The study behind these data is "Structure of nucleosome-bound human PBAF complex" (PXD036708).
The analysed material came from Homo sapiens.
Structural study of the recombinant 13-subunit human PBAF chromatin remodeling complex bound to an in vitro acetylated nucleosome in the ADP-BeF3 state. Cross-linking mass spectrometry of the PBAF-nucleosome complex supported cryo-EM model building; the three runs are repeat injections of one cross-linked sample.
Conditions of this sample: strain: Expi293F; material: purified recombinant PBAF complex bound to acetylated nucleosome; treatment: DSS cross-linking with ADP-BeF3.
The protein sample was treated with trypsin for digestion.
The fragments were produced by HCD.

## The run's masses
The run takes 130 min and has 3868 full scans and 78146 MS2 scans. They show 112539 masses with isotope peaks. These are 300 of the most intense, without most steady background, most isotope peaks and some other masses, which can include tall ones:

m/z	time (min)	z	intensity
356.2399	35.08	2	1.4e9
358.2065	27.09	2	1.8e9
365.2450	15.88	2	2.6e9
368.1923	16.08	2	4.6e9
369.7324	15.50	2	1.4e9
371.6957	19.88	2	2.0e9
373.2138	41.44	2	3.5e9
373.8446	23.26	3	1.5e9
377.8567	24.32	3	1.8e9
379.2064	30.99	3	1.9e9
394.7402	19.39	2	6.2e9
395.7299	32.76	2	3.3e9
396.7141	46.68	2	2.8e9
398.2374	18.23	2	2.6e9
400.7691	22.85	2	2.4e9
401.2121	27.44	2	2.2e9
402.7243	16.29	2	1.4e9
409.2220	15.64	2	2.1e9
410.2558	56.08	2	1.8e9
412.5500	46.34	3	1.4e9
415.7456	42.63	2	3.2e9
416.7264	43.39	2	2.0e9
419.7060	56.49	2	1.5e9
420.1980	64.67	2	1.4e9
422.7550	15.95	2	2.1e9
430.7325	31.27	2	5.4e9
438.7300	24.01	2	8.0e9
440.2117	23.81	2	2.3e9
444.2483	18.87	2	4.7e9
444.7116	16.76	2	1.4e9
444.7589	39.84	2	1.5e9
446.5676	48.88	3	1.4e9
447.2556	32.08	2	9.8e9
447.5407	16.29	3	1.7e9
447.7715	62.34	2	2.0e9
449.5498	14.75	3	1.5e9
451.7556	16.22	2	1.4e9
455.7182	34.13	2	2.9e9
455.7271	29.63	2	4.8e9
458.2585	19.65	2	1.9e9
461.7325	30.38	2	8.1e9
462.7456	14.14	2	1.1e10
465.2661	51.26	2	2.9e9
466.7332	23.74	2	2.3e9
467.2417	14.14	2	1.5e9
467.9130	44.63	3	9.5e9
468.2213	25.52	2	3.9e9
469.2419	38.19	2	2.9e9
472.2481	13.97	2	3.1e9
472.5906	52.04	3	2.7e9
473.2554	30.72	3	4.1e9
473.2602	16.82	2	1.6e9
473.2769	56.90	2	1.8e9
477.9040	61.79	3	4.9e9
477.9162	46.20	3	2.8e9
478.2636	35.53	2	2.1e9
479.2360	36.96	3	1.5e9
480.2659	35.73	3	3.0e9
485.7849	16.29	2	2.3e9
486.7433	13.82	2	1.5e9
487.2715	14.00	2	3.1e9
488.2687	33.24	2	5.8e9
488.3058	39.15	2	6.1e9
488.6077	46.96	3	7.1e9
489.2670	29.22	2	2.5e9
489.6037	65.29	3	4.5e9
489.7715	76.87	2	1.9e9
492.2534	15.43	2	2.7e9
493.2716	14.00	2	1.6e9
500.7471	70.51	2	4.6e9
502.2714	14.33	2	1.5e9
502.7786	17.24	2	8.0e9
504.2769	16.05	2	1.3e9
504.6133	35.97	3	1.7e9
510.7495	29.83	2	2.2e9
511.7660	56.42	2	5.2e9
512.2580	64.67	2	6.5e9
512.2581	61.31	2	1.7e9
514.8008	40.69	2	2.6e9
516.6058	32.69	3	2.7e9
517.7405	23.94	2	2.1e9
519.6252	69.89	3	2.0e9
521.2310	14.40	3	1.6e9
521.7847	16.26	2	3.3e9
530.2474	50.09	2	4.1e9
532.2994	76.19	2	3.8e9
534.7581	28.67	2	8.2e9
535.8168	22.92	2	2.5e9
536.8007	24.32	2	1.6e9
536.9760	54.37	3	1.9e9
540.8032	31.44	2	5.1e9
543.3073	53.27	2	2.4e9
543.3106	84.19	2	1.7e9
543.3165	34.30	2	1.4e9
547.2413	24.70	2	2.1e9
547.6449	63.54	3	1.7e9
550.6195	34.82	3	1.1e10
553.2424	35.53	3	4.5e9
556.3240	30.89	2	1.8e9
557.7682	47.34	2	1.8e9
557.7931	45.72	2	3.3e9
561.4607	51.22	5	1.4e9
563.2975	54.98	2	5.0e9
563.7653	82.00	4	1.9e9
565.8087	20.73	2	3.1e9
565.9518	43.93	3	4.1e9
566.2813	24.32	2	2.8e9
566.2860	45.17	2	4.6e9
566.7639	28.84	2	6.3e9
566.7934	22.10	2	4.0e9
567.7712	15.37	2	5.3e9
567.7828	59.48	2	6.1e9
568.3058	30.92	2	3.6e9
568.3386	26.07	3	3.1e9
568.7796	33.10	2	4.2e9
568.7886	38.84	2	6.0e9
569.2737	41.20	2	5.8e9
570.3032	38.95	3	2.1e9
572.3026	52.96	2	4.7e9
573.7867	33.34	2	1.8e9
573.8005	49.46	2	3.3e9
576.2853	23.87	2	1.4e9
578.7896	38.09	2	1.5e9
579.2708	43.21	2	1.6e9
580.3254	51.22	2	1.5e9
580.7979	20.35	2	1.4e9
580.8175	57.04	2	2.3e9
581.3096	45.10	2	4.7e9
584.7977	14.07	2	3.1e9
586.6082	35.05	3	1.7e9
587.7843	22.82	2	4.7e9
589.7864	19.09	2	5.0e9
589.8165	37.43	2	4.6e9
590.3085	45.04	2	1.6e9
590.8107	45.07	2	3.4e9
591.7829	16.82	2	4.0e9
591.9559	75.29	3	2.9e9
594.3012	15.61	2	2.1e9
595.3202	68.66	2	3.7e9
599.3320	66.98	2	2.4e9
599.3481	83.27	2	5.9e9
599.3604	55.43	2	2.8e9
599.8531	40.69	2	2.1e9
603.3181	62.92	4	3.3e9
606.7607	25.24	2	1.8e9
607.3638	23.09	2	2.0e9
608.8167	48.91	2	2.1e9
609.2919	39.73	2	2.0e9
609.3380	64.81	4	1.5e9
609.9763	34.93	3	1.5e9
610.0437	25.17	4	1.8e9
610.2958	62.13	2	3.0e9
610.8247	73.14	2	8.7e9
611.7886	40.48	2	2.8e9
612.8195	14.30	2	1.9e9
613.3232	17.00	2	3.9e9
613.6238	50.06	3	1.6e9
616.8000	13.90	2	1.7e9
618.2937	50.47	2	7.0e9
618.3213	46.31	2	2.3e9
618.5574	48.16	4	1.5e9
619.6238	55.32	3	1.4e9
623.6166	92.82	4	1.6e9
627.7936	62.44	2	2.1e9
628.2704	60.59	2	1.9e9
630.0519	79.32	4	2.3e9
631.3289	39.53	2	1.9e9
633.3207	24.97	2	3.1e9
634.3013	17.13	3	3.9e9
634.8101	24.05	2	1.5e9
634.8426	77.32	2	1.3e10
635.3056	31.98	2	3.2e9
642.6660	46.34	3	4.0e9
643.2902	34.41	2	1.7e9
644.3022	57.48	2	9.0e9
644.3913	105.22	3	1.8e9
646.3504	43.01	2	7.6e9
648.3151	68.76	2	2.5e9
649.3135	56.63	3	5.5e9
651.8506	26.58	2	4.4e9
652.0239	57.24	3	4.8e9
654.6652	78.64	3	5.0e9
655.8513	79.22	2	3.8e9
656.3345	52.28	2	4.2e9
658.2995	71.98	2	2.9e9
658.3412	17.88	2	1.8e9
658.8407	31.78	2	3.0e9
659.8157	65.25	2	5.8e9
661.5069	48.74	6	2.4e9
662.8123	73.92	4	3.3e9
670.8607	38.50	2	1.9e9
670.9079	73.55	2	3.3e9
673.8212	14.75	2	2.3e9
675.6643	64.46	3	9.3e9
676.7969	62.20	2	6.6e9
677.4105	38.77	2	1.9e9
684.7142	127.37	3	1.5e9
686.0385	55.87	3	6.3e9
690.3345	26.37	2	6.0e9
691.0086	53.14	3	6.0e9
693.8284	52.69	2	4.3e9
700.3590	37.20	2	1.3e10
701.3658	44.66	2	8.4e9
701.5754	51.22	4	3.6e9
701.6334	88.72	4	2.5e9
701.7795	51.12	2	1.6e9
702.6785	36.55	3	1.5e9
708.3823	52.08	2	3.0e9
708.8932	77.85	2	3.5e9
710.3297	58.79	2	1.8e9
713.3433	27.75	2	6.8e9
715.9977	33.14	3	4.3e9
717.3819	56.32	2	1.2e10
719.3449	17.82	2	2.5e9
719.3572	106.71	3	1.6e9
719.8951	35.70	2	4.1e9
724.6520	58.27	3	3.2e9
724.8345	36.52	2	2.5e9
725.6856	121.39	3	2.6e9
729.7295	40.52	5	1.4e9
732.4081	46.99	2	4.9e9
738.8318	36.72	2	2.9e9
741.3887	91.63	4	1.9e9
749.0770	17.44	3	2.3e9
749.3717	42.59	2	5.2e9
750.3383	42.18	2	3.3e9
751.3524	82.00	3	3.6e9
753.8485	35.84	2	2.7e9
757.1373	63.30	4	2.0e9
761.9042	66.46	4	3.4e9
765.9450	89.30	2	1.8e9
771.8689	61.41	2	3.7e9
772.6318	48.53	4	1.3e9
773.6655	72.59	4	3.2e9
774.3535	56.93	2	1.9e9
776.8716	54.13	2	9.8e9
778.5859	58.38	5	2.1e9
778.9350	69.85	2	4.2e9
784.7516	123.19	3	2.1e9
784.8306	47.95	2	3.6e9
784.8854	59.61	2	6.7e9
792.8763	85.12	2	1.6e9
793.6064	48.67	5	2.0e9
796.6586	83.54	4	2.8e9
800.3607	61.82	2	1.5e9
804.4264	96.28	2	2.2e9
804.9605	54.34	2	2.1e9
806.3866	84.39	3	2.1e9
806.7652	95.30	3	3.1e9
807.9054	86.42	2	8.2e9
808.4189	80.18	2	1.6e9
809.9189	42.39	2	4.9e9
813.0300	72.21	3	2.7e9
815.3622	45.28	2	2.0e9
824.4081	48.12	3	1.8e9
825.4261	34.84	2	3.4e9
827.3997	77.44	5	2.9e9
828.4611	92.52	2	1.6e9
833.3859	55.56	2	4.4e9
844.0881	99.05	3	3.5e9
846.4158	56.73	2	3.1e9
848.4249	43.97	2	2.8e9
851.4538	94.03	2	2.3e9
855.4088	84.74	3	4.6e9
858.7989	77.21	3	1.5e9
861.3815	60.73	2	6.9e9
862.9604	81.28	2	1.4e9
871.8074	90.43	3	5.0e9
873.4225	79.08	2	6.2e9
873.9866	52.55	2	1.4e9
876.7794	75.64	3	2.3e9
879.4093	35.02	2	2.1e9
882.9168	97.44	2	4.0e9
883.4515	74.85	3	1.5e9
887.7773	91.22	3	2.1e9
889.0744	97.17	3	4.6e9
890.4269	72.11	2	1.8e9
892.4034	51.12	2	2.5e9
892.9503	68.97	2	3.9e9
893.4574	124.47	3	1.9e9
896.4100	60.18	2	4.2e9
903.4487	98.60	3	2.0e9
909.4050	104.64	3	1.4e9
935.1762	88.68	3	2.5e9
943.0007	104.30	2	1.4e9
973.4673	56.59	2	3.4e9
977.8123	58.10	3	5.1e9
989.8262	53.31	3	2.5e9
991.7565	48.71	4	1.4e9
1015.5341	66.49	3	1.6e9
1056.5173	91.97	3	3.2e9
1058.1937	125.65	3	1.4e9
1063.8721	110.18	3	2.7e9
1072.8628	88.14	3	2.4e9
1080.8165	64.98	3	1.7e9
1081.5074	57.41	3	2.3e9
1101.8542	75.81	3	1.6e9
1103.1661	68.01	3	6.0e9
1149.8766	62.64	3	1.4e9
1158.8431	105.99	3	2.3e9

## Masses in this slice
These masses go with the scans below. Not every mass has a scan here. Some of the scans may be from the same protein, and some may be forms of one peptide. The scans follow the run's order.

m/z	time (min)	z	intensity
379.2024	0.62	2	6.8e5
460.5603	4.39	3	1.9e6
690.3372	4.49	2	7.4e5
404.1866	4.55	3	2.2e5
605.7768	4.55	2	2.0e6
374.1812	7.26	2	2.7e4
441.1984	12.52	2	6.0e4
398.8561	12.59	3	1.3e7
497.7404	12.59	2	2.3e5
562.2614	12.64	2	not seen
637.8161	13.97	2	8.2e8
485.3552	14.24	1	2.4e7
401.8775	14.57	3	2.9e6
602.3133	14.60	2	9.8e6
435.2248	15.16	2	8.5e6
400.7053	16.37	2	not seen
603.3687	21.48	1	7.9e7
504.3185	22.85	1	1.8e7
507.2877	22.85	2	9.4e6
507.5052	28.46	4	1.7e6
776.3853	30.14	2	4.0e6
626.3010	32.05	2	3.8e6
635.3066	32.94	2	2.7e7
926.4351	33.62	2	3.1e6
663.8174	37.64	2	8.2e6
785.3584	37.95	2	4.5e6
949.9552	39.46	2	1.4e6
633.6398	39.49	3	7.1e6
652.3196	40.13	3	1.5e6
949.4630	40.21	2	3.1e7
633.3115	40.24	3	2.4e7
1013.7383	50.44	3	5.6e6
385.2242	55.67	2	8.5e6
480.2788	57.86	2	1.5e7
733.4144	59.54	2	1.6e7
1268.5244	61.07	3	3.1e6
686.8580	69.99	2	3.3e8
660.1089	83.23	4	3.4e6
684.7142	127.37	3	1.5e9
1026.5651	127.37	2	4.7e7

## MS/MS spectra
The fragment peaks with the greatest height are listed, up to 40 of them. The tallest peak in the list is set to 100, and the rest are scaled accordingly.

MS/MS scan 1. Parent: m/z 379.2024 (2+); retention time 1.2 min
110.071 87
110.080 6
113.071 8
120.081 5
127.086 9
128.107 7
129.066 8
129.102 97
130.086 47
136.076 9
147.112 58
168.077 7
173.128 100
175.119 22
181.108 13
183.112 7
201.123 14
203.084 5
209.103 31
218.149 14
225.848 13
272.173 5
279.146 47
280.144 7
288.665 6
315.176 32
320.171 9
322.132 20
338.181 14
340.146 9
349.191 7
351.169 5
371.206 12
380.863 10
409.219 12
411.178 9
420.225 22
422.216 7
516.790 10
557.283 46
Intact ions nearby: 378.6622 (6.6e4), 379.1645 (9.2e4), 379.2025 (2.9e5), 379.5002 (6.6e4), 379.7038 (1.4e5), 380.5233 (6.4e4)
Annotation:
  147.112 y1 +K
  218.149 y2 +A
  349.191 y3 +M
  420.225 y4 +A
  557.283 y5 +H
  279.146 y5 2+
  201.123 b2 +SI
  338.181 b3 +H
  409.219 b4 +A
  129.102 y1-H2O
  130.086 y1-NH3
  183.112 b2-H2O
  320.171 b3-H2O
  173.128 a2
  181.108 internal-HA-CO
  203.084 internal-AM
  209.103 internal-HA
  411.178 internal-HAMA
  110.071 imm H
First choice: SIHAMAK
Match probability: 99%
Protein: Protein polybromo-1 (PBRM1, Q86U86)

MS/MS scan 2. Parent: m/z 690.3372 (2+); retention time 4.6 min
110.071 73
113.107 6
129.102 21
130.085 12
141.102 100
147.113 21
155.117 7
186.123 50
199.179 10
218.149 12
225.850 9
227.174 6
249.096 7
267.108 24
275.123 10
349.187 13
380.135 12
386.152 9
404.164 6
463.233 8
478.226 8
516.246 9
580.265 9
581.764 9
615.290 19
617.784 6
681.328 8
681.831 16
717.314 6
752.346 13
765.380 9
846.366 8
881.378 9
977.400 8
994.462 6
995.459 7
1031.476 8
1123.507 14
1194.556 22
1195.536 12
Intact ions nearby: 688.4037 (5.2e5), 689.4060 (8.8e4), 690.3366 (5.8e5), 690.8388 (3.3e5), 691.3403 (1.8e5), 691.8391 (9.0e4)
Annotation:
  147.113 y1 +K
  218.149 y2 +A
  349.187 y3 +M
  478.226 y4 +E
  615.290 y5 +H
  752.346 y6 +H
  881.378 y7 +E
  994.462 y8 +I
  1123.507 y9 +E
  1194.556 y10 +A
  765.380 b6
  1031.476 b8 +HE
  516.246 b8 2+
  581.764 b9 2+ +M
  129.102 y1-H2O
  130.085 y1-NH3
  681.328 prec-H2O 2+
  681.831 prec-NH3 2+
  249.096 internal-EH-H2O
  267.108 internal-EH
  275.123 internal-HH
  386.152 internal-EHH-H2O
  404.164 internal-EHH
  110.071 imm H
  995.459 y8 isotope
First choice: K[+57.0215]AEIEHHEMAK
Match probability: 50%
Runners-up: [+57.0215]-KAEIEHHEMAK (35%)
The doubt is over which residue is modified.
Protein: Protein polybromo-1 (PBRM1, Q86U86)

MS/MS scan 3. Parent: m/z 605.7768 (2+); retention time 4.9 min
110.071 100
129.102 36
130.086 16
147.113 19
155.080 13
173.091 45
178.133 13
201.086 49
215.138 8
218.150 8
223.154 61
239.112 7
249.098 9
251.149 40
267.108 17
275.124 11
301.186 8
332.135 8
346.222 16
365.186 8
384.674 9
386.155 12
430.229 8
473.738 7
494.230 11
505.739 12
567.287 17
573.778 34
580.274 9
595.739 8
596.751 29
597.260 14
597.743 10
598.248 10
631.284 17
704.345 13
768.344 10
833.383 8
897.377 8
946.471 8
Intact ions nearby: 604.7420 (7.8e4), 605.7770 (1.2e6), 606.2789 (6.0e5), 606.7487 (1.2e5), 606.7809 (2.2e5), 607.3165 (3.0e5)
Annotation:
  147.113 y1 +K
  218.150 y2 +A
  365.186 y3 +M[+15.9949]
  494.230 y4 +E
  631.284 y5 +H
  768.344 y6 +H
  384.674 y6 2+
  897.377 y7 +E
  505.739 y8 2+ +I
  201.086 b2 +AE
  580.274 b5 +IEH
  129.102 y1-H2O
  130.086 y1-NH3
  301.186 y3-CH4SO
  430.229 y4-CH4SO
  567.287 y5-CH4SO
  704.345 y6-CH4SO
  833.383 y7-CH4SO
  946.471 y8-CH4SO
  473.738 y8-CH4SO 2+
  173.091 a2
  573.778 prec-CH4SO 2+
  597.260 prec-NH3 2+
  239.112 internal-EH-CO
  249.098 internal-EH-H2O
  267.108 internal-EH
  275.124 internal-HH
  110.071 imm H
First choice: AEIEHHEM[+15.9949]AK
Match probability: 99%
Protein: Protein polybromo-1 (PBRM1, Q86U86)

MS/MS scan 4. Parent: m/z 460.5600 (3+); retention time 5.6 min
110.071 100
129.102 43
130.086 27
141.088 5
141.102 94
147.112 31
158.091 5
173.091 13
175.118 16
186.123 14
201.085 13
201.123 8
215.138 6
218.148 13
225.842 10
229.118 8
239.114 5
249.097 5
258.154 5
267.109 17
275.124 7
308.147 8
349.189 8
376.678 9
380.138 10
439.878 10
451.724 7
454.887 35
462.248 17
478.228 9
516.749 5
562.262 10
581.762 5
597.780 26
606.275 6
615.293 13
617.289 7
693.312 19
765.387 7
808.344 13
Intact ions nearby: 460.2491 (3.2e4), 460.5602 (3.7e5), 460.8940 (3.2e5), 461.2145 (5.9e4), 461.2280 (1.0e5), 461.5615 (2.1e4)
Annotation:
  147.112 y1 +K
  218.148 y2 +A
  349.189 y3 +M
  478.228 y4 +E
  615.293 y5 +H
  308.147 y5 2+
  376.678 y6 2+ +H
  562.262 y9 2+ +EIE
  597.780 y10 2+ +A
  186.123 b1 +[+57.0215]-K
  765.387 b6
  451.724 b7 2+ +H
  581.762 b9 2+ +EM
  617.289 b10 2+ +A
  129.102 y1-H2O
  130.086 y1-NH3
  201.123 y2-NH3
  454.887 prec-NH3 3+
  173.091 internal-AE-CO
  201.085 internal-AE
  239.114 internal-EH-CO
  249.097 internal-EH-H2O
  267.109 internal-EH
  275.124 internal-HH
  110.071 imm H
First choice: [+57.0215]-KAEIEHHEMAK
Match probability: 50%
Runners-up: K[+57.0215]AEIEHHEMAK (40%)
The doubt is over which residue is modified.
Protein: Protein polybromo-1 (PBRM1, Q86U86)

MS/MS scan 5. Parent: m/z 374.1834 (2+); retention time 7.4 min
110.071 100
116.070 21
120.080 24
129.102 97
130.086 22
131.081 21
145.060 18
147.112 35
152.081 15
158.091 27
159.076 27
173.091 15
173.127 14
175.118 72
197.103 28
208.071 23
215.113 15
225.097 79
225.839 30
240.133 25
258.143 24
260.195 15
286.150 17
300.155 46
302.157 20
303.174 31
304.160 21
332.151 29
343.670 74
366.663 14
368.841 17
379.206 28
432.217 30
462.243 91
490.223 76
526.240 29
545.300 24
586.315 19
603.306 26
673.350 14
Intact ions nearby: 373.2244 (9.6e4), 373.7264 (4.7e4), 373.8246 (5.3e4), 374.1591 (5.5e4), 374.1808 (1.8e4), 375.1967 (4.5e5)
Annotation: nothing assigned
First choice: no reliable match

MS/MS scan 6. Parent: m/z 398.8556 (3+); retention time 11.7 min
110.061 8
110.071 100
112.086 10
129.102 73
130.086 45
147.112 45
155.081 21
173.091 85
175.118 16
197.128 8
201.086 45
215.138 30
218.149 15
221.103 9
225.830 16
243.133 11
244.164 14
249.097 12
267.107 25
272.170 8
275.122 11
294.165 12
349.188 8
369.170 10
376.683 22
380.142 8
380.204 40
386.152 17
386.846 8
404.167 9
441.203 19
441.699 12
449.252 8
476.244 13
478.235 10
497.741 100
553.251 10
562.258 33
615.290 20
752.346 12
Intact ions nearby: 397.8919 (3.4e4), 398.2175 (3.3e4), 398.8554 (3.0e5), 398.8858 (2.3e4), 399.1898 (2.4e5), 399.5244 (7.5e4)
Against scan 3, this peptide measures about 15.99 Da lighter. Shared peaks include that scan's b2, y1 and y2. Moved by the same mass, divided by the ion's charge: that scan's y3 to 349.188, y4 to 478.235, y5 to 615.290, y6 to 752.346, y6 2+ to 376.683.
Annotation:
  147.112 y1 +K
  218.149 y2 +A
  349.188 y3 +M
  478.235 y4 +E
  615.290 y5 +H
  752.346 y6 +H
  376.683 y6 2+
  441.203 y7 2+ +E
  497.741 y8 2+ +I
  562.258 y9 2+ +E
  201.086 b2 +AE
  129.102 y1-H2O
  130.086 y1-NH3
  553.251 y9-H2O 2+
  173.091 a2
  215.138 internal-EI-CO
  243.133 internal-EI
  249.097 internal-EH-H2O
  267.107 internal-EH
  275.122 internal-HH
  404.167 internal-EHH
  110.071 imm H
First choice: AEIEHHEMAK
Match probability: 99%
Protein: Protein polybromo-1 (PBRM1, Q86U86)

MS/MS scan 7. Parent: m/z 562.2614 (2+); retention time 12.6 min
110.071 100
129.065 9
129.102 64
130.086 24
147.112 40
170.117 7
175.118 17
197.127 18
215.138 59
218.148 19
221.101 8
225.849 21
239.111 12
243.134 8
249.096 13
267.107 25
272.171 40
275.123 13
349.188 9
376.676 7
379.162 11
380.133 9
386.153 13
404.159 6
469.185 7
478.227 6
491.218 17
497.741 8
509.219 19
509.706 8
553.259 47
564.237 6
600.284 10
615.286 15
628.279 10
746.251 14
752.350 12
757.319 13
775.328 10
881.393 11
Compared with scan 6, the neutral mass is about 71.04 Da lighter. Shared peaks include that scan's y1, y2, y3, y4, y5, y6, y6 2+ and y8 2+.
Annotation:
  147.112 y1 +K
  218.148 y2 +A
  349.188 y3 +M
  478.227 y4 +E
  615.286 y5 +H
  752.350 y6 +H
  376.676 y6 2+
  881.393 y7 +E
  497.741 y8 2+ +I
  243.134 b2 +EI
  775.328 b6
  129.102 y1-H2O
  130.086 y1-NH3
  491.218 b4-H2O
  628.279 b5-H2O
  757.319 b6-H2O
  379.162 b6-H2O 2+
  215.138 a2
  553.259 prec-H2O 2+
  239.111 internal-EH-CO
  249.096 internal-EH-H2O
  267.107 internal-EH
  275.123 internal-HH
  469.185 internal-HEMA
  110.071 imm H
First choice: EIEHHEMAK
Match probability: 99%
Protein: Protein polybromo-1 (PBRM1, Q86U86)

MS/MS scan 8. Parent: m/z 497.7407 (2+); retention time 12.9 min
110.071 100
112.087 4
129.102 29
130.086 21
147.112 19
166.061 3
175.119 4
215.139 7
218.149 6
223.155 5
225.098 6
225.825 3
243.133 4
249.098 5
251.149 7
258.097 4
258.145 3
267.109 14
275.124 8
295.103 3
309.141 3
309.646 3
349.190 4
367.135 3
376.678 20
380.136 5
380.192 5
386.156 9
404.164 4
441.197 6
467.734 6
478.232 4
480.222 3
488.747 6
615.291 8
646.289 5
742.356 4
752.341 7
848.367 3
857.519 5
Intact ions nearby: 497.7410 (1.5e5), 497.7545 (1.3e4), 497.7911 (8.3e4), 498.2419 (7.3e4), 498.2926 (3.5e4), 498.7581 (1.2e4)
Compared with scan 7, this peptide measures about 129.04 Da lighter. Recurring here: that scan's y1, y2, y3, y4, y5, y6 and y6 2+. Shifted by that mass: that scan's b6 to 646.289 (b5 here).
Annotation:
  147.112 y1 +K
  218.149 y2 +A
  349.190 y3 +M
  478.232 y4 +E
  615.291 y5 +H
  752.341 y6 +H
  376.678 y6 2+
  441.197 y7 2+ +E
  243.133 b2 +IE
  380.192 b3 +H
  646.289 b5 +HE
  848.367 b7 +MA
  129.102 y1-H2O
  130.086 y1-NH3
  215.139 a2
  249.098 internal-EH-H2O
  267.109 internal-EH
  275.124 internal-HH
  386.156 internal-EHH-H2O
  404.164 internal-EHH
  110.071 imm H
First choice: IEHHEMAK
Match probability: 99%
Protein: Protein polybromo-1 (PBRM1, Q86U86)

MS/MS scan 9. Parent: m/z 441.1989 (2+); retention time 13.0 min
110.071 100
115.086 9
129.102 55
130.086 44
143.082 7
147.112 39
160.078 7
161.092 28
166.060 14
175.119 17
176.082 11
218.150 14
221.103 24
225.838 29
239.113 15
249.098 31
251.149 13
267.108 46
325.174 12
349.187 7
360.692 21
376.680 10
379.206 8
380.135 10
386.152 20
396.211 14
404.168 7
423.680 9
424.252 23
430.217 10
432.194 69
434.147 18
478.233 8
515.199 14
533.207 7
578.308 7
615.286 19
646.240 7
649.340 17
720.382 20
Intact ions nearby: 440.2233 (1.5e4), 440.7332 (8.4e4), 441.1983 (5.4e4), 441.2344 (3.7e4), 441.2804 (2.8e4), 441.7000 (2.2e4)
Relative to scan 8, this peptide measures about 113.08 Da lighter. Recurring here: that scan's y1, y2, y3, y4, y5 and y6 2+. Shifted by that mass: scan 8's b3 to 267.108 (b2 here), b5 to 533.207 (b4 here).
Annotation:
  147.112 y1 +K
  218.150 y2 +A
  349.187 y3 +M
  478.233 y4 +E
  615.286 y5 +H
  376.680 y6 2+ +H
  267.108 b2 +EH
  404.168 b3 +H
  533.207 b4 +E
  129.102 y1-H2O
  130.086 y1-NH3
  249.098 b2-H2O
  386.152 b3-H2O
  515.199 b4-H2O
  646.240 b5-H2O
  239.113 a2
  432.194 prec-H2O 2+
  110.071 imm H
First choice: EHHEMAK
Match probability: 99%
Protein: Protein polybromo-1 (PBRM1, Q86U86)

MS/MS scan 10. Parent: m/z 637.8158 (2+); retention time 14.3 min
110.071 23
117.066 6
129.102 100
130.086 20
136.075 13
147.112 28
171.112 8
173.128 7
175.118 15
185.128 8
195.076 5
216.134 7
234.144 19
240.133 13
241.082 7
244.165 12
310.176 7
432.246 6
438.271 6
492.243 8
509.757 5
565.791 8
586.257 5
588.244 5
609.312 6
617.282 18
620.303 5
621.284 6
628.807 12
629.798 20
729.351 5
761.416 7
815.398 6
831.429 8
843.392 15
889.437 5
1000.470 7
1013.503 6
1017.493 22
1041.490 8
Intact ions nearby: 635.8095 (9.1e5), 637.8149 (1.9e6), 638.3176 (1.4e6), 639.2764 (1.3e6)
Annotation:
  147.112 y1 +K
  234.144 y2 +S
  432.246 y4 +PT
  831.429 y7 +ERN
  1017.493 y9 +GE
  565.791 y10 2+ +L
  609.312 y11 2+ +S
  729.351 b7
  843.392 b8 +N
  1041.490 b10 +PT
  129.102 y1-H2O
  130.086 y1-NH3
  216.134 y2-H2O
  1000.470 y9-NH3
  240.133 b3-H2O
  117.066 a2
  815.398 a8
  1013.503 a10
First choice: GSLGEERNPTSK
Match probability: 99%
Protein: Protein polybromo-1 (PBRM1, Q86U86)

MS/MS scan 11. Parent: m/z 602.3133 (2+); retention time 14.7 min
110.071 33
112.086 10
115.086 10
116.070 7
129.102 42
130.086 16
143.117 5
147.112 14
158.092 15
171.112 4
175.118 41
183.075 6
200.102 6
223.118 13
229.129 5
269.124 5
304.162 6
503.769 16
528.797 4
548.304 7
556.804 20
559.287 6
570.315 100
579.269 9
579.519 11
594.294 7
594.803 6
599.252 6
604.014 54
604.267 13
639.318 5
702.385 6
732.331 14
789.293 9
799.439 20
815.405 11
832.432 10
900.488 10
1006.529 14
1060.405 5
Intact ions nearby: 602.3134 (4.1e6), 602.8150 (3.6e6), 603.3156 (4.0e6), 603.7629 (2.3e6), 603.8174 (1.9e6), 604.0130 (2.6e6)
Annotation:
  175.118 y1 +R
  702.385 y7
  799.439 y8 +P
  900.488 y9 +T
  528.797 y10 2+ +R
  158.092 y1-NH3
  229.129 y2-NH3
  639.318 b6-CH4SO
  570.315 prec-CH4SO 2+
  112.086 imm R-NH3
First choice: M[+15.9949]RTPSNLAAAR
Match probability: 99%
Protein: Protein polybromo-1 (PBRM1, Q86U86)

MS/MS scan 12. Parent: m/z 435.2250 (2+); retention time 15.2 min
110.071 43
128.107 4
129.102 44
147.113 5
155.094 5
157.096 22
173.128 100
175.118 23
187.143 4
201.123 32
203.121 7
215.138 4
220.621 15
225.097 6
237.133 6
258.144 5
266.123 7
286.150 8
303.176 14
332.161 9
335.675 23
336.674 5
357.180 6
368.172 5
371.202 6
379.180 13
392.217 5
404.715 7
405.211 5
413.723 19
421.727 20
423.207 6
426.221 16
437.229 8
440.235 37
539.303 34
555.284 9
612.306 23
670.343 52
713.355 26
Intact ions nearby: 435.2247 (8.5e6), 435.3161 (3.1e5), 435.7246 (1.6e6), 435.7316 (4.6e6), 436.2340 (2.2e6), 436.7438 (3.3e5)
Annotation:
  147.113 y1 +K
  371.202 y3 +HS
  555.284 y5 +PS
  612.306 y6 +G
  713.355 y7 +T
  357.180 y7 2+
  157.096 b1 +[+43.0058]-L
  258.144 b2 +T
  129.102 a1
  426.221 prec-H2O 2+
  110.071 imm H
First choice: [+43.0058]-LTGPSHSK
Match probability: 85%
Protein: Protein polybromo-1 (PBRM1, Q86U86)

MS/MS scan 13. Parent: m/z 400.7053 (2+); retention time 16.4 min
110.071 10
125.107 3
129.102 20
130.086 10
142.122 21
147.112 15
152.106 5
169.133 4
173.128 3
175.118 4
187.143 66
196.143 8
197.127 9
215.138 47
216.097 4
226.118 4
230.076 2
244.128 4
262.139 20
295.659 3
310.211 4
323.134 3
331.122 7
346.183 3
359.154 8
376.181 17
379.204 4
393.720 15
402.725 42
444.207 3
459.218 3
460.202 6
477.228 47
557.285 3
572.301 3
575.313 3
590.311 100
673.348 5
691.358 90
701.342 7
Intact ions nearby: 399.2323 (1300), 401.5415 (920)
Annotation: nothing assigned
First choice: no confident match

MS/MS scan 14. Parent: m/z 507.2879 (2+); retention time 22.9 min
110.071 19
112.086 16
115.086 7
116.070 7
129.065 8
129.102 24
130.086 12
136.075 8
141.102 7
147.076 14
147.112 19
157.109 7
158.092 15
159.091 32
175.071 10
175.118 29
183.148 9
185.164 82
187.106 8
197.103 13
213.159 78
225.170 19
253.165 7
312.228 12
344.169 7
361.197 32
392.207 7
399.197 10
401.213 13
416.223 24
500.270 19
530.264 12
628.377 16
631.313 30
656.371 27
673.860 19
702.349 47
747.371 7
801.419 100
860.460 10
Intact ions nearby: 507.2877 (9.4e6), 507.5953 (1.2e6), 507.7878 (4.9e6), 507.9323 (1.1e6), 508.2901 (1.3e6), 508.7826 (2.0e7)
Annotation:
  175.118 y1 +R
  416.223 y4 +PSG
  530.264 y5 +N
  631.313 y6 +T
  702.349 y7 +A
  801.419 y8 +V
  401.213 y8 2+
  213.159 b2 +IV
  312.228 b3 +V
  157.109 y1-H2O
  158.092 y1-NH3
  399.197 y4-NH3
  392.207 y8-H2O 2+
  185.164 a2
  112.086 imm R-NH3
First choice: IVVATNPSGR
Match probability: 99%
Protein: Protein polybromo-1 (PBRM1, Q86U86)

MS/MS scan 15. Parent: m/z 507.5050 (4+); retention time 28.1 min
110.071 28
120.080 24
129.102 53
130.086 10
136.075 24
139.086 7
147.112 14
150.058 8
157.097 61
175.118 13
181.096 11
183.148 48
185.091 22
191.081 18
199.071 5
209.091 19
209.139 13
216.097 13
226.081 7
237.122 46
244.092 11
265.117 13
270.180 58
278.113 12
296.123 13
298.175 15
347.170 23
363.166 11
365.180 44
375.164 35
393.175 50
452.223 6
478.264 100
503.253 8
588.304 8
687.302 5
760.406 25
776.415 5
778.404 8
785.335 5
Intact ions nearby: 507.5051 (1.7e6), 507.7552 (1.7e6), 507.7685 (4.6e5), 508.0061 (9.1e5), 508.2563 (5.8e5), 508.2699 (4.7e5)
Annotation:
  147.112 y1 +K
  776.415 y7
  760.406 y14 2+
  588.304 y16 3+ +NE
  265.117 b2 +TY
  129.102 y1-H2O
  130.086 y1-NH3
  237.122 a2
  503.253 prec-NH3 4+
  120.080 imm F
  136.075 imm Y
First choice: TYNEPGSQVFKDAN[+0.9840]SIKK
Match probability: 50%
Protein: Protein polybromo-1 (PBRM1, Q86U86), if the peptide is right

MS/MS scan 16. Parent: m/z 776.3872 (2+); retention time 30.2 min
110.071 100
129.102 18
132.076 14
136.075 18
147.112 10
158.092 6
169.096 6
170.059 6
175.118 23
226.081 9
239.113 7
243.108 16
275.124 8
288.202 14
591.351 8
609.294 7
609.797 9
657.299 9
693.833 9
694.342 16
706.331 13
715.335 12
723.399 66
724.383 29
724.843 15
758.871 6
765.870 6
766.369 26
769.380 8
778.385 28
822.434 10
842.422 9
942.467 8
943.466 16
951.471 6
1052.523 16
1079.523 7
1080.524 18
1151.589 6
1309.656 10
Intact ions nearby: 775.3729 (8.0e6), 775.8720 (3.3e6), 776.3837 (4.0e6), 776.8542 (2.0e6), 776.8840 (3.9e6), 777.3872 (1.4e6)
Annotation:
  147.112 y1 +K
  591.351 y5
  822.434 y8 +GSS
  951.471 y9 +E
  1052.523 y10 +T
  1151.589 y11 +V
  1309.656 y13 +GT
  243.108 b2 +NQ
  129.102 y1-H2O
  226.081 b2-NH3
  136.075 imm Y
First choice: NQGTVTEGSSPAYLK
Match probability: 90%
Protein: Protein polybromo-1 (PBRM1, Q86U86)

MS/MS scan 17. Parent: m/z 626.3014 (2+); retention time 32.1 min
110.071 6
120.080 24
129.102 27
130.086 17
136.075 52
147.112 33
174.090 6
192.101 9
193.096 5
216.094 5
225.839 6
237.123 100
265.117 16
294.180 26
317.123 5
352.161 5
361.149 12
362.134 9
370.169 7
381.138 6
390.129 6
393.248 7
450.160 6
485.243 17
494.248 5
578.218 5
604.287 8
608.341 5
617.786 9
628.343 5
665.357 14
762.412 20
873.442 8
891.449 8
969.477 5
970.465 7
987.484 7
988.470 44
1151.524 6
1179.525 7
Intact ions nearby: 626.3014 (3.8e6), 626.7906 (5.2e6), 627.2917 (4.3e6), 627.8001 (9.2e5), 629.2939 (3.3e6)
Annotation:
  147.112 y1 +K
  294.180 y2 +F
  393.248 y3 +V
  608.341 y5 +SQ
  665.357 y6 +G
  762.412 y7 +P
  873.442 y8 +E[-18.0106]
  987.484 y9 +N
  494.248 y9 2+
  265.117 b2 +TY
  129.102 y1-H2O
  130.086 y1-NH3
  969.477 y9-H2O
  970.465 y9-NH3
  485.243 y9-H2O 2+
  361.149 b3-H2O
  362.134 b3-NH3
  237.123 a2
  617.786 prec-NH3 2+
  370.169 internal-PGSQ
  120.080 imm F
  136.075 imm Y
First choice: TYNE[-18.0106]PGSQVFK
Match probability: 80%
Protein: Protein polybromo-1 (PBRM1, Q86U86), if the peptide is right

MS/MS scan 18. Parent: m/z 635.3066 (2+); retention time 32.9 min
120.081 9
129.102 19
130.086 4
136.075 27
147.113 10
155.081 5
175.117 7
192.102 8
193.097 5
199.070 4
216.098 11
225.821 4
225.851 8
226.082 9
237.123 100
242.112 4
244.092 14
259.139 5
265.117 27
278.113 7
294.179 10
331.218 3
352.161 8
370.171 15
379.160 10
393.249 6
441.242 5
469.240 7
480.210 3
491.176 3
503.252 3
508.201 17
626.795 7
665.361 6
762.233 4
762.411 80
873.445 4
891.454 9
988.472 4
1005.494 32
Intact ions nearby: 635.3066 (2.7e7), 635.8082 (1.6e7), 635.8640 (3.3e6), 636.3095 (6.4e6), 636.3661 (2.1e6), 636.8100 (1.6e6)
Annotation:
  147.113 y1 +K
  294.179 y2 +F
  393.249 y3 +V
  665.361 y6 +GSQ
  762.411 y7 +P
  891.454 y8 +E
  1005.494 y9 +N
  503.252 y9 2+
  265.117 b2 +TY
  379.160 b3 +N
  508.201 b4 +E
  129.102 y1-H2O
  130.086 y1-NH3
  873.445 y8-H2O
  988.472 y9-NH3
  491.176 b4-NH3
  237.123 a2
  480.210 a4
  626.795 prec-NH3 2+
  155.081 internal-PG
  216.098 internal-SQ
  226.082 internal-NE-H2O
  242.112 internal-PGS
  244.092 internal-NE
  278.113 internal-YN
  370.171 internal-PGSQ
  469.240 internal-PGSQV
  120.081 imm F
  136.075 imm Y
First choice: TYNEPGSQVFK
Match probability: 99%
Protein: Protein polybromo-1 (PBRM1, Q86U86)

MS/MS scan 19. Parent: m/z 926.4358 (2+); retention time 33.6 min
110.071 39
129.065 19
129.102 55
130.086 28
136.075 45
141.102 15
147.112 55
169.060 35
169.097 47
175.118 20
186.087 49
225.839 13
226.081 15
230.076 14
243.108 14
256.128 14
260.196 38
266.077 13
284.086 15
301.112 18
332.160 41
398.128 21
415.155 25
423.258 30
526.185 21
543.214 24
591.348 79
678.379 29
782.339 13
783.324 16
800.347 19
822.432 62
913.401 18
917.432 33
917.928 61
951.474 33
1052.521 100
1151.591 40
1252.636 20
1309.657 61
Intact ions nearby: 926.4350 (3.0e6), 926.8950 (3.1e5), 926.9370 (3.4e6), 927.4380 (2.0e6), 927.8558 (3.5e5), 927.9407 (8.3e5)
Relative to scan 16, the neutral mass is about 300.10 Da heavier. Recurring here: scan 16's y1, y5, y8, y9, y10, y11 and y13. Moved by the same mass: that scan's b2 to 543.214 (b5 here).
Annotation:
  147.112 y1 +K
  260.196 y2 +L
  423.258 y3 +Y
  591.348 y5 +PA
  678.379 y6 +S
  822.432 y8 +GS
  951.474 y9 +E
  1052.521 y10 +T
  1151.591 y11 +V
  1252.636 y12 +T
  1309.657 y13 +G
  186.087 b2 +GQ
  301.112 b3 +D
  415.155 b4 +N
  543.214 b5 +Q
  800.347 b8 +GTV
  129.102 y1-H2O
  130.086 y1-NH3
  169.060 b2-NH3
  284.086 b3-NH3
  398.128 b4-NH3
  526.185 b5-NH3
  782.339 b8-H2O
  783.324 b8-NH3
  917.432 prec-H2O 2+
  917.928 prec-NH3 2+
  141.102 internal-PA-CO
  169.097 internal-PA
  230.076 internal-DN
  243.108 internal-NQ
  256.128 internal-SPA
  332.160 internal-PAY
  136.075 imm Y
First choice: GQDNQGTVTEGSSPAYLK
Match probability: 99%
Protein: Protein polybromo-1 (PBRM1, Q86U86)

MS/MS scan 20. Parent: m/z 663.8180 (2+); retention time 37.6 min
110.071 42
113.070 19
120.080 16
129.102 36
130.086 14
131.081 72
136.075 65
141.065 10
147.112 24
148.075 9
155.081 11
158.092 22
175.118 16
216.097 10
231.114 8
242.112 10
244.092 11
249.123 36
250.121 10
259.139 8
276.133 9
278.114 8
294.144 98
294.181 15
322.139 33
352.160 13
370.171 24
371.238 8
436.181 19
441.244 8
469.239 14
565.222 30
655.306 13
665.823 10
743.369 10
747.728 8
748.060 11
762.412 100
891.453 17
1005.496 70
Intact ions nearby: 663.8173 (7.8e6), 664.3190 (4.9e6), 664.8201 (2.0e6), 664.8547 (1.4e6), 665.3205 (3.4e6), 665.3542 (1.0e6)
Compared with scan 18, this peptide measures about 57.02 Da heavier. Shared peaks include scan 18's y1, y2, y7, y8 and y9. Shifted by that mass: scan 18's b2 to 322.139, b3 to 436.181, b4 to 565.222.
Annotation:
  147.112 y1 +K
  294.181 y2 +F
  762.412 y7
  891.453 y8 +E
  1005.496 y9 +N
  322.139 b2 +[+57.0215]-TY
  436.181 b3 +N
  565.222 b4 +E
  129.102 y1-H2O
  130.086 y1-NH3
  131.081 a1
  294.144 a2
  655.306 prec-NH3 2+
  155.081 internal-PG
  216.097 internal-SQ
  242.112 internal-PGS
  244.092 internal-NE
  278.114 internal-YN
  370.171 internal-PGSQ
  469.239 internal-PGSQV
  120.080 imm F
  136.075 imm Y
First choice: [+57.0215]-TYNEPGSQVFK
Match probability: 65%
Protein: Protein polybromo-1 (PBRM1, Q86U86), if the peptide is right

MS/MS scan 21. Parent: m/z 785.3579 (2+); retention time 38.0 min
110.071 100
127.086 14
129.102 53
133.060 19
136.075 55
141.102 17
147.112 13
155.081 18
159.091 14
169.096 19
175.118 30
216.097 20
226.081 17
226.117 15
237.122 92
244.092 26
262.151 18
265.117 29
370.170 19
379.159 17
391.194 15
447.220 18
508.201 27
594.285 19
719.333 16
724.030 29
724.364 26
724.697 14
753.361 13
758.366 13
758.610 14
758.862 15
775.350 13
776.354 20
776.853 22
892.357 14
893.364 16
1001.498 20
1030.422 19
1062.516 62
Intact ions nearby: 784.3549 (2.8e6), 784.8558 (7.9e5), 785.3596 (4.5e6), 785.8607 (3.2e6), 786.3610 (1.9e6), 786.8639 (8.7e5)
Relative to scan 18, the neutral mass is about 300.10 Da heavier. Recurring here: that scan's b2, b3 and b4. Shifted by that mass: scan 18's y1 to 447.220 (y4 here), y2 to 594.285 (y5 here), y7 to 1062.516 (y10 here).
Annotation:
  133.060 y1 +N
  447.220 y4 +KDA
  594.285 y5 +F
  1062.516 y10
  265.117 b2 +TY
  379.159 b3 +N
  508.201 b4 +E
  719.333 b13 2+
  237.122 a2
  776.354 prec-H2O 2+
  776.853 prec-NH3 2+
  370.170 internal-PGSQ
  391.194 internal-FKD
  136.075 imm Y
First choice: TYNEPGSQVFKDAN
Match probability: 90%
Protein: Protein polybromo-1 (PBRM1, Q86U86)

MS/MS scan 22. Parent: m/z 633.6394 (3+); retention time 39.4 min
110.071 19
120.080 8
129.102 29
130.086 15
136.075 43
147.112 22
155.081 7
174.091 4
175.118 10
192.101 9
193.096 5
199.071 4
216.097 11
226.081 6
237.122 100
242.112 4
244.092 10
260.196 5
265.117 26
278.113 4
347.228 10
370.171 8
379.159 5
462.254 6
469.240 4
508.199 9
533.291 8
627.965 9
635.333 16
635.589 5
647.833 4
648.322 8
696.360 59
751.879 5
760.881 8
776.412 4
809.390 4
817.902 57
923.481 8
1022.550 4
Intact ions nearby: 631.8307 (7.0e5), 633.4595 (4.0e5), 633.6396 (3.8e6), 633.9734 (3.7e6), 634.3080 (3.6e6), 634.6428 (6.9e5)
Against scan 21, this peptide measures about 329.20 Da heavier. Recurring here: that scan's b2, b3 and b4. Moved by the same mass: scan 21's y1 to 462.254 (y4 here), y4 to 776.412 (y7 here), y5 to 923.481 (y8 here).
Annotation:
  147.112 y1 +K
  260.196 y2 +I
  347.228 y3 +S
  462.254 y4 +N[+0.9840]
  533.291 y5 +A
  648.322 y6 +D
  776.412 y7 +K
  923.481 y8 +F
  1022.550 y9 +V
  647.833 y12 2+ +GSQ
  696.360 y13 2+ +P
  760.881 y14 2+ +E
  817.902 y15 2+ +N
  265.117 b2 +TY
  379.159 b3 +N
  508.199 b4 +E
  129.102 y1-H2O
  130.086 y1-NH3
  751.879 y14-H2O 2+
  809.390 y15-NH3 2+
  237.122 a2
  627.965 prec-NH3 3+
  155.081 internal-PG
  216.097 internal-SQ
  226.081 internal-NE-H2O
  242.112 internal-PGS
  244.092 internal-NE
  278.113 internal-YN
  370.171 internal-PGSQ
  469.240 internal-PGSQV
  120.080 imm F
  136.075 imm Y
First choice: TYNEPGSQVFKDAN[+0.9840]SIK
Match probability: 99%
Protein: Protein polybromo-1 (PBRM1, Q86U86)

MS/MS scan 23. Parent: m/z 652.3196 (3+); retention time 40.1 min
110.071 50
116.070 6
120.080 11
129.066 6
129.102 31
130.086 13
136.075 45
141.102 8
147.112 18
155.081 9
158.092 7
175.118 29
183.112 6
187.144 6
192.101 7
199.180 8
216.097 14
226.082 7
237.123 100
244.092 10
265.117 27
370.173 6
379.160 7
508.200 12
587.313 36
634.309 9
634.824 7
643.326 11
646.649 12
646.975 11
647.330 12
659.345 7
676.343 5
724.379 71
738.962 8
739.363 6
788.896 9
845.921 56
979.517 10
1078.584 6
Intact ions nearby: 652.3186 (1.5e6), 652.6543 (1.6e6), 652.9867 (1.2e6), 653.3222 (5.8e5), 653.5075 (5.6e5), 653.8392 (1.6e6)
Annotation:
  147.112 y1 +K
  647.330 y6
  979.517 y8 +FK[+57.0215]
  1078.584 y9 +V
  724.379 y13 2+
  788.896 y14 2+ +E
  845.921 y15 2+ +N
  265.117 b2 +TY
  379.160 b3 +N
  508.200 b4 +E
  129.102 y1-H2O
  130.086 y1-NH3
  237.123 a2
  646.649 prec-NH3 3+
  155.081 internal-PG
  216.097 internal-SQ
  226.082 internal-NE-H2O
  244.092 internal-NE
  370.173 internal-PGSQ
  120.080 imm F
  136.075 imm Y
First choice: TYNEPGSQVFK[+57.0215]DANSIK
Match probability: 40%
Protein: Protein polybromo-1 (PBRM1, Q86U86), if the peptide is right

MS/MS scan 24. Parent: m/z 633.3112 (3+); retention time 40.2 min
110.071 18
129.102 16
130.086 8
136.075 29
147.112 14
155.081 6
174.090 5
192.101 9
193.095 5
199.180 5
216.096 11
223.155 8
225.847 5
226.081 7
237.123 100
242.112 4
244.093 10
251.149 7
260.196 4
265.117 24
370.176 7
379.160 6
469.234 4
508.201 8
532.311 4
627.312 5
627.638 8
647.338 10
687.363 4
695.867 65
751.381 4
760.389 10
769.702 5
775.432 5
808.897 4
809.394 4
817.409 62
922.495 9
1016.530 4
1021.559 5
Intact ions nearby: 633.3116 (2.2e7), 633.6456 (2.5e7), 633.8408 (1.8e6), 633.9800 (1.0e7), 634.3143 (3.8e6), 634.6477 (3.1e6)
Compared with scan 22, the neutral mass is about 0.98 Da lighter. Recurring here: scan 22's b2, b3, b4, y1 and y2. Shifted by that mass: that scan's y5 to 532.311, y6 to 647.338, y7 to 775.432, y8 to 922.495, y9 to 1021.559.
Annotation:
  147.112 y1 +K
  260.196 y2 +I
  532.311 y5 +ANS
  647.338 y6 +D
  775.432 y7 +K
  922.495 y8 +F
  1021.559 y9 +V
  695.867 y13 2+
  760.389 y14 2+ +E
  817.409 y15 2+ +N
  265.117 b2 +TY
  379.160 b3 +N
  508.201 b4 +E
  129.102 y1-H2O
  130.086 y1-NH3
  751.381 y14-H2O 2+
  808.897 y15-NH3 2+
  237.123 a2
  627.312 prec-H2O 3+
  627.638 prec-NH3 3+
  155.081 internal-PG
  216.096 internal-SQ
  226.081 internal-NE-H2O
  242.112 internal-PGS
  244.093 internal-NE
  136.075 imm Y
  809.394 y15-NH3 2+ isotope
First choice: TYNEPGSQVFKDANSIK
Match probability: 99%
Protein: Protein polybromo-1 (PBRM1, Q86U86)

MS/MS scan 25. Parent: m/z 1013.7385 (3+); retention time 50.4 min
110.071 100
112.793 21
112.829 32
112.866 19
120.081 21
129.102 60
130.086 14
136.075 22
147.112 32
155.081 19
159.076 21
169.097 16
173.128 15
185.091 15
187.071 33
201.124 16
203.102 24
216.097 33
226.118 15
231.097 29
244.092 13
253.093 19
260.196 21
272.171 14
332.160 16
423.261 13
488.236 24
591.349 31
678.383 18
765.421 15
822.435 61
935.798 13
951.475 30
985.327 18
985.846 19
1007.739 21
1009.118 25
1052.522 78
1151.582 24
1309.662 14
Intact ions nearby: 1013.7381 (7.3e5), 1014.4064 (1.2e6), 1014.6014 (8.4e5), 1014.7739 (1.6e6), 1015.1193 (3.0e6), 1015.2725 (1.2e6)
Annotation: nothing assigned
First choice: not identified

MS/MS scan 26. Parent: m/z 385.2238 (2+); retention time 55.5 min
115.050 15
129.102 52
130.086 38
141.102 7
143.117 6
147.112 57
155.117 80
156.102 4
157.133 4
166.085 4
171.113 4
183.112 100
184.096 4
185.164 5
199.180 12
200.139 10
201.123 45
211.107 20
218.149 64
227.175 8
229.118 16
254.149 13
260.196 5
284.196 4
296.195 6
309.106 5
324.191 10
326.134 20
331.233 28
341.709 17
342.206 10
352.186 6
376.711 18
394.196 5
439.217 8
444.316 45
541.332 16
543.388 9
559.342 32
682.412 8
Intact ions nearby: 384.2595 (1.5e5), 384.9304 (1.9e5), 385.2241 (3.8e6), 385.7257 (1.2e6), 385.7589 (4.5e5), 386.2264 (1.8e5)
Annotation:
  147.112 y1 +K
  218.149 y2 +A
  331.233 y3 +L
  444.316 y4 +L
  559.342 y5 +D
  211.107 b2 +D[-18.0106]I
  326.134 b3 +D
  439.217 b4 +L
  129.102 y1-H2O
  130.086 y1-NH3
  200.139 y2-H2O
  201.123 y2-NH3
  541.332 y5-H2O
  183.112 a2
  376.711 prec-NH3 2+
  199.180 internal-LL-CO
  227.175 internal-LL
  229.118 internal-ID
First choice: D[-18.0106]IDLLAK
Match probability: 75%
Runners-up: DID[-18.0106]LLAK (15%)
The doubt is over which residue is modified.
Protein: Protein polybromo-1 (PBRM1, Q86U86)

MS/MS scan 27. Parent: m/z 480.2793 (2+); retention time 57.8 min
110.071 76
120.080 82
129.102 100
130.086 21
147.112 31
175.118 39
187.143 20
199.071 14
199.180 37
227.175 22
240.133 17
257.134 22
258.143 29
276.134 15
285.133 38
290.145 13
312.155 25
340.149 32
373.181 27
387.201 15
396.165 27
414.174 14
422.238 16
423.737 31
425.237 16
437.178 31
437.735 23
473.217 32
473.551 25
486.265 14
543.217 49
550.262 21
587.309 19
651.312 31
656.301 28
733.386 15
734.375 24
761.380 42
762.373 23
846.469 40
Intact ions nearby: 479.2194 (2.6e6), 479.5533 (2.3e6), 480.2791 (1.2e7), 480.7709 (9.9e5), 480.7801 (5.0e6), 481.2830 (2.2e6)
Annotation:
  147.112 y1 +K
  422.238 y3 +FQ
  733.386 y6 +S[-18.0106]EL
  846.469 y7 +I
  423.737 y7 2+
  227.175 b2 +LI
  425.237 b4 +S[-18.0106]E
  129.102 y1-H2O
  130.086 y1-NH3
  258.143 y2-NH3
  199.180 a2
  312.155 internal-IS[-18.0106]E
  120.080 imm F
First choice: LIS[-18.0106]ELFQK
Match probability: 50%
Runners-up: LISE[-18.0106]LFQK (35%)
The doubt is over which residue is modified.
Protein: Protein polybromo-1 (PBRM1, Q86U86)

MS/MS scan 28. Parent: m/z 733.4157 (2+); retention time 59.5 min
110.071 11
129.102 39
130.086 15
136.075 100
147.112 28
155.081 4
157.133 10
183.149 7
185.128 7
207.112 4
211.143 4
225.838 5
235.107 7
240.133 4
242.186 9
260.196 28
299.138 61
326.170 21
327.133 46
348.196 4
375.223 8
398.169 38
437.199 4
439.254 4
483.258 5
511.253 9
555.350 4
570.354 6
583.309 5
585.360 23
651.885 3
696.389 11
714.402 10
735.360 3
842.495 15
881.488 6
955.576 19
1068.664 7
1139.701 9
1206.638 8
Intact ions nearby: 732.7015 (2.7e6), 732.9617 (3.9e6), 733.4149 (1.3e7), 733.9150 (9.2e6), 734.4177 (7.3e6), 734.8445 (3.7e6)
Annotation:
  147.112 y1 +K
  260.196 y2 +L
  375.223 y3 +D
  585.360 y5 +PI
  714.402 y6 +E
  842.495 y7 +K
  955.576 y8 +I
  1068.664 y9 +I
  1139.701 y10 +A
  570.354 y10 2+
  651.885 y11 2+ +Y
  327.133 b2 +YY
  398.169 b3 +A
  511.253 b4 +I
  1206.638 b10
  129.102 y1-H2O
  130.086 y1-NH3
  242.186 y2-H2O
  696.389 y6-H2O
  299.138 a2
  483.258 a4
  157.133 internal-AI-CO
  183.149 internal-PI-CO
  185.128 internal-AI
  207.112 internal-YA-CO
  211.143 internal-PI
  235.107 internal-YA
  326.170 internal-PID
  439.254 internal-PIDL
  136.075 imm Y
First choice: YYAIIKEPIDLK
Match probability: 99%
Protein: Protein polybromo-1 (PBRM1, Q86U86)

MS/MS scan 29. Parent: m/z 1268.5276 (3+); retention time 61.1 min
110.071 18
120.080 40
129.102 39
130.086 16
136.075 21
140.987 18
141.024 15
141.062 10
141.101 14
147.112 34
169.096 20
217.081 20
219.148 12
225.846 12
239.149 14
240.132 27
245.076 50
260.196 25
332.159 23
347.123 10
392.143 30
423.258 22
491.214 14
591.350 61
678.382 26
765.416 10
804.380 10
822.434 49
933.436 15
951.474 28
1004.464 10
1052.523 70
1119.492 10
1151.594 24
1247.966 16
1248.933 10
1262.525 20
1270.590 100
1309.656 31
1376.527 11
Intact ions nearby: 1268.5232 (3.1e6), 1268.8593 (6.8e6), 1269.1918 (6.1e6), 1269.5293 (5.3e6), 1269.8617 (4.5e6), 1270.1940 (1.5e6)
Relative to scan 19, this peptide measures about 1951.70 Da heavier. The peaks in common include scan 19's y3, y5, y6, y8, y9, y10, y11 and y13.
Annotation:
  147.112 y1 +K
  260.196 y2 +L
  423.258 y3 +Y
  591.350 y5 +PA
  678.382 y6 +S
  765.416 y7 +S
  822.434 y8 +G
  951.474 y9 +E
  1052.523 y10 +T
  1151.594 y11 +V
  1309.656 y13 +GT
  245.076 b2 +N[+0.9840]E
  392.143 b3 +F
  491.214 b4 +V
  804.380 b7 +QKG
  933.436 b8 +E
  1004.464 b9 +A
  1119.492 b10 +D
  1247.966 b22 2+
  1376.527 b25 2+ +GTV
  129.102 y1-H2O
  130.086 y1-NH3
  217.081 a2
  1262.525 prec-H2O 3+
  141.101 internal-PA-CO
  169.096 internal-PA
  332.159 internal-PAY
  120.080 imm F
  136.075 imm Y
First choice: N[+0.9840]EFVQKGEADDEDDDEDGQDNQGTVTEGSSPAYLK
Match probability: 98%
Protein: Protein polybromo-1 (PBRM1, Q86U86)

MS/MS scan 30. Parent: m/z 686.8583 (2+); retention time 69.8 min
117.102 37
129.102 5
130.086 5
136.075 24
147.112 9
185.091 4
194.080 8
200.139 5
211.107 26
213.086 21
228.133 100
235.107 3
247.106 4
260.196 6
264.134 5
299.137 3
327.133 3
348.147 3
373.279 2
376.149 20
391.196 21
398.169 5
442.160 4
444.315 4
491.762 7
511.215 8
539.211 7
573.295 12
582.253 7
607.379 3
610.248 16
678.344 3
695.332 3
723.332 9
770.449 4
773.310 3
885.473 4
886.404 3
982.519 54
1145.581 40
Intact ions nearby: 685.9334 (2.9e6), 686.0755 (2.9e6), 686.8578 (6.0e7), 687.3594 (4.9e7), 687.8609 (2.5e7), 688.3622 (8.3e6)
Annotation:
  147.112 y1 +K
  260.196 y2 +I
  373.279 y3 +I
  444.315 y4 +A
  607.379 y5 +Y
  770.449 y6 +Y
  885.473 y7 +D
  982.519 y8 +P
  491.762 y8 2+
  1145.581 y9 +Y
  573.295 y9 2+
  228.133 b2 +VQ
  391.196 b3 +Y
  129.102 y1-H2O
  130.086 y1-NH3
  211.107 b2-NH3
  200.139 a2
  678.344 prec-NH3 2+
  185.091 internal-PD-CO
  213.086 internal-PD
  235.107 internal-YA
  299.137 internal-YY-CO
  327.133 internal-YY
  376.149 internal-YPD
  398.169 internal-YYA
  442.160 internal-DYY
  539.211 internal-YPDY
  610.248 internal-PDYYA
  723.332 internal-PDYYAI
  136.075 imm Y
First choice: VQYPDYYAIIK
Match probability: 99%
Protein: Protein polybromo-1 (PBRM1, Q86U86)

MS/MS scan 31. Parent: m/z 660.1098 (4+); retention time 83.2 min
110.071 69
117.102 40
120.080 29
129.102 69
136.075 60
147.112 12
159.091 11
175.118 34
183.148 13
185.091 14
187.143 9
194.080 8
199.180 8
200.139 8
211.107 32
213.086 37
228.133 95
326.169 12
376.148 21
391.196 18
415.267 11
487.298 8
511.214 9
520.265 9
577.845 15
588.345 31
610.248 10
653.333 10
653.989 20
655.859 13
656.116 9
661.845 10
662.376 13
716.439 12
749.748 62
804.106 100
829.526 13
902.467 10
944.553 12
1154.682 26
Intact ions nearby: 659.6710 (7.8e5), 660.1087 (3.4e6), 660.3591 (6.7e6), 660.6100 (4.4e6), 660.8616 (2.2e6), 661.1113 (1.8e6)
Annotation:
  175.118 y1 +R
  487.298 y4 +IAQ
  588.345 y5 +T
  716.439 y6 +K
  829.526 y7 +L
  415.267 y7 2+
  944.553 y8 +D
  1154.682 y10 +PI
  577.845 y10 2+
  749.748 y19 3+
  804.106 y20 3+ +Y
  228.133 b2 +VQ
  391.196 b3 +Y
  211.107 b2-NH3
  200.139 a2
  655.859 prec-NH3 4+
  185.091 internal-PD-CO
  213.086 internal-PD
  326.169 internal-PID
  376.148 internal-YPD
  610.248 internal-PDYYA
  136.075 imm Y
  656.116 prec-NH3 4+ isotope
First choice: VQYPDYYAIIKEPIDLKTIAQR
Match probability: 90%
Protein: Protein polybromo-1 (PBRM1, Q86U86)

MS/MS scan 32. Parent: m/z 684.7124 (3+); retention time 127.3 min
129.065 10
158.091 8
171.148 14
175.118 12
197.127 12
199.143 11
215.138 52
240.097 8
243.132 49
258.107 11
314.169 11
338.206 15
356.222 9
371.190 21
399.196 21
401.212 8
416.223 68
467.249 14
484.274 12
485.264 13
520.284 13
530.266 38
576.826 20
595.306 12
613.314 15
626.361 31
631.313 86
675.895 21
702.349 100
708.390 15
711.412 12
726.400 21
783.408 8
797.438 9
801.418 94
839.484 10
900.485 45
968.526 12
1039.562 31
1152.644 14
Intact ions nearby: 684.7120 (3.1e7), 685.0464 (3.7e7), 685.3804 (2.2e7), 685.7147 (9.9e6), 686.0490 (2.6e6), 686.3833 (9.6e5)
Compared with scan 14, this peptide measures about 1038.55 Da heavier. Shared peaks include scan 14's y1, y4, y5, y6, y7, y8 and y8 2+.
Annotation:
  175.118 y1 +R
  416.223 y4 +PSG
  530.266 y5 +N
  631.313 y6 +T
  702.349 y7 +A
  801.418 y8 +V
  401.212 y8 2+
  900.485 y9 +V
  243.132 b2 +EI
  613.314 b5 +LEQ
  726.400 b6 +L
  839.484 b7 +L
  968.526 b8 +E
  1039.562 b9 +A
  1152.644 b10 +I
  158.091 y1-NH3
  399.196 y4-NH3
  783.408 y8-H2O
  711.412 y14-H2O 2+
  338.206 b3-H2O
  467.249 b4-H2O
  595.306 b5-H2O
  708.390 b6-H2O
  215.138 a2
  171.148 internal-VV-CO
  199.143 internal-VV
  240.097 internal-EQ-H2O
  258.107 internal-EQ
  314.169 internal-LEA
  371.190 internal-LEQ
  484.274 internal-ILEQ
First choice: EILEQLLEAIVVATNPSGR
Match probability: 99%
Protein: Protein polybromo-1 (PBRM1, Q86U86)

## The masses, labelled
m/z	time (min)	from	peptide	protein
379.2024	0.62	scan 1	SIHAMAK	PBRM1
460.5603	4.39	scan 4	[+57.0215]-KAEIEHHEMAK (site uncertain)	PBRM1
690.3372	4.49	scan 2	K[+57.0215]AEIEHHEMAK (site uncertain)	PBRM1
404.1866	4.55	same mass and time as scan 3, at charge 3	AEIEHHEM[+15.9949]AK	PBRM1
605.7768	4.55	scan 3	AEIEHHEM[+15.9949]AK	PBRM1
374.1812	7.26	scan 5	unknown	-
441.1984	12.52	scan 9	EHHEMAK	PBRM1
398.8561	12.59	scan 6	AEIEHHEMAK	PBRM1
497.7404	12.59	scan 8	IEHHEMAK	PBRM1
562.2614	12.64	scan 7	EIEHHEMAK	PBRM1
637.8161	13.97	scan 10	GSLGEERNPTSK	PBRM1
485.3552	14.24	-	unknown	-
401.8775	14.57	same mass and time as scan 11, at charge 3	M[+15.9949]RTPSNLAAAR	PBRM1
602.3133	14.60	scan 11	M[+15.9949]RTPSNLAAAR	PBRM1
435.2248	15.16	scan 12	[+43.0058]-LTGPSHSK	PBRM1
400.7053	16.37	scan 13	unknown	-
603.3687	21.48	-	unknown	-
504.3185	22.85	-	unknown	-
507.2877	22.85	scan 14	IVVATNPSGR	PBRM1
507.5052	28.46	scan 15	TYNEPGSQVFKDAN[+0.9840]SIKK (uncertain)	PBRM1, if the peptide is right
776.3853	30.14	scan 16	NQGTVTEGSSPAYLK	PBRM1
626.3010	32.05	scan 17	TYNE[-18.0106]PGSQVFK (uncertain)	PBRM1, if the peptide is right
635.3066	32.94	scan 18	TYNEPGSQVFK	PBRM1
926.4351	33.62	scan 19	GQDNQGTVTEGSSPAYLK	PBRM1
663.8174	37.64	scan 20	[+57.0215]-TYNEPGSQVFK (uncertain)	PBRM1, if the peptide is right
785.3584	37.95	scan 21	TYNEPGSQVFKDAN	PBRM1
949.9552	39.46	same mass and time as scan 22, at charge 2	TYNEPGSQVFKDAN[+0.9840]SIK	PBRM1
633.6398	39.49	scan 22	TYNEPGSQVFKDAN[+0.9840]SIK	PBRM1
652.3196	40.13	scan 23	TYNEPGSQVFK[+57.0215]DANSIK (only a guess)	PBRM1, if the peptide is right
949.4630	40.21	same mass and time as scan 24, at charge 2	TYNEPGSQVFKDANSIK	PBRM1
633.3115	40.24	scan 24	TYNEPGSQVFKDANSIK	PBRM1
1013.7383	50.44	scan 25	unknown	-
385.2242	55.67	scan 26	D[-18.0106]IDLLAK (site uncertain)	PBRM1
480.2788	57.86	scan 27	LIS[-18.0106]ELFQK (site uncertain)	PBRM1
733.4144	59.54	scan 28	YYAIIKEPIDLK	PBRM1
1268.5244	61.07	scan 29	N[+0.9840]EFVQKGEADDEDDDEDGQDNQGTVTEGSSPAYLK	PBRM1
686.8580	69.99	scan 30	VQYPDYYAIIK	PBRM1
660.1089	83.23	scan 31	VQYPDYYAIIKEPIDLKTIAQR	PBRM1
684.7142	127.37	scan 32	EILEQLLEAIVVATNPSGR	PBRM1
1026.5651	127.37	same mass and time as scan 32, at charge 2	EILEQLLEAIVVATNPSGR	PBRM1

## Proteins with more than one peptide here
- Scans 1, 2, 3, 4, 6, 7, 8, 9, 10, 11, 12, 14, 16, 18, 19, 21, 22, 24, 26, 27, 28, 29, 30, 31 and 32: 22 peptides of Protein polybromo-1 (PBRM1, Q86U86). These scans cover residues 149-210, 215-236, 244-257, 261-277, 284-294 and 299-329 of its 1689 residues. Scans 15, 17, 20 and 23 may belong here too.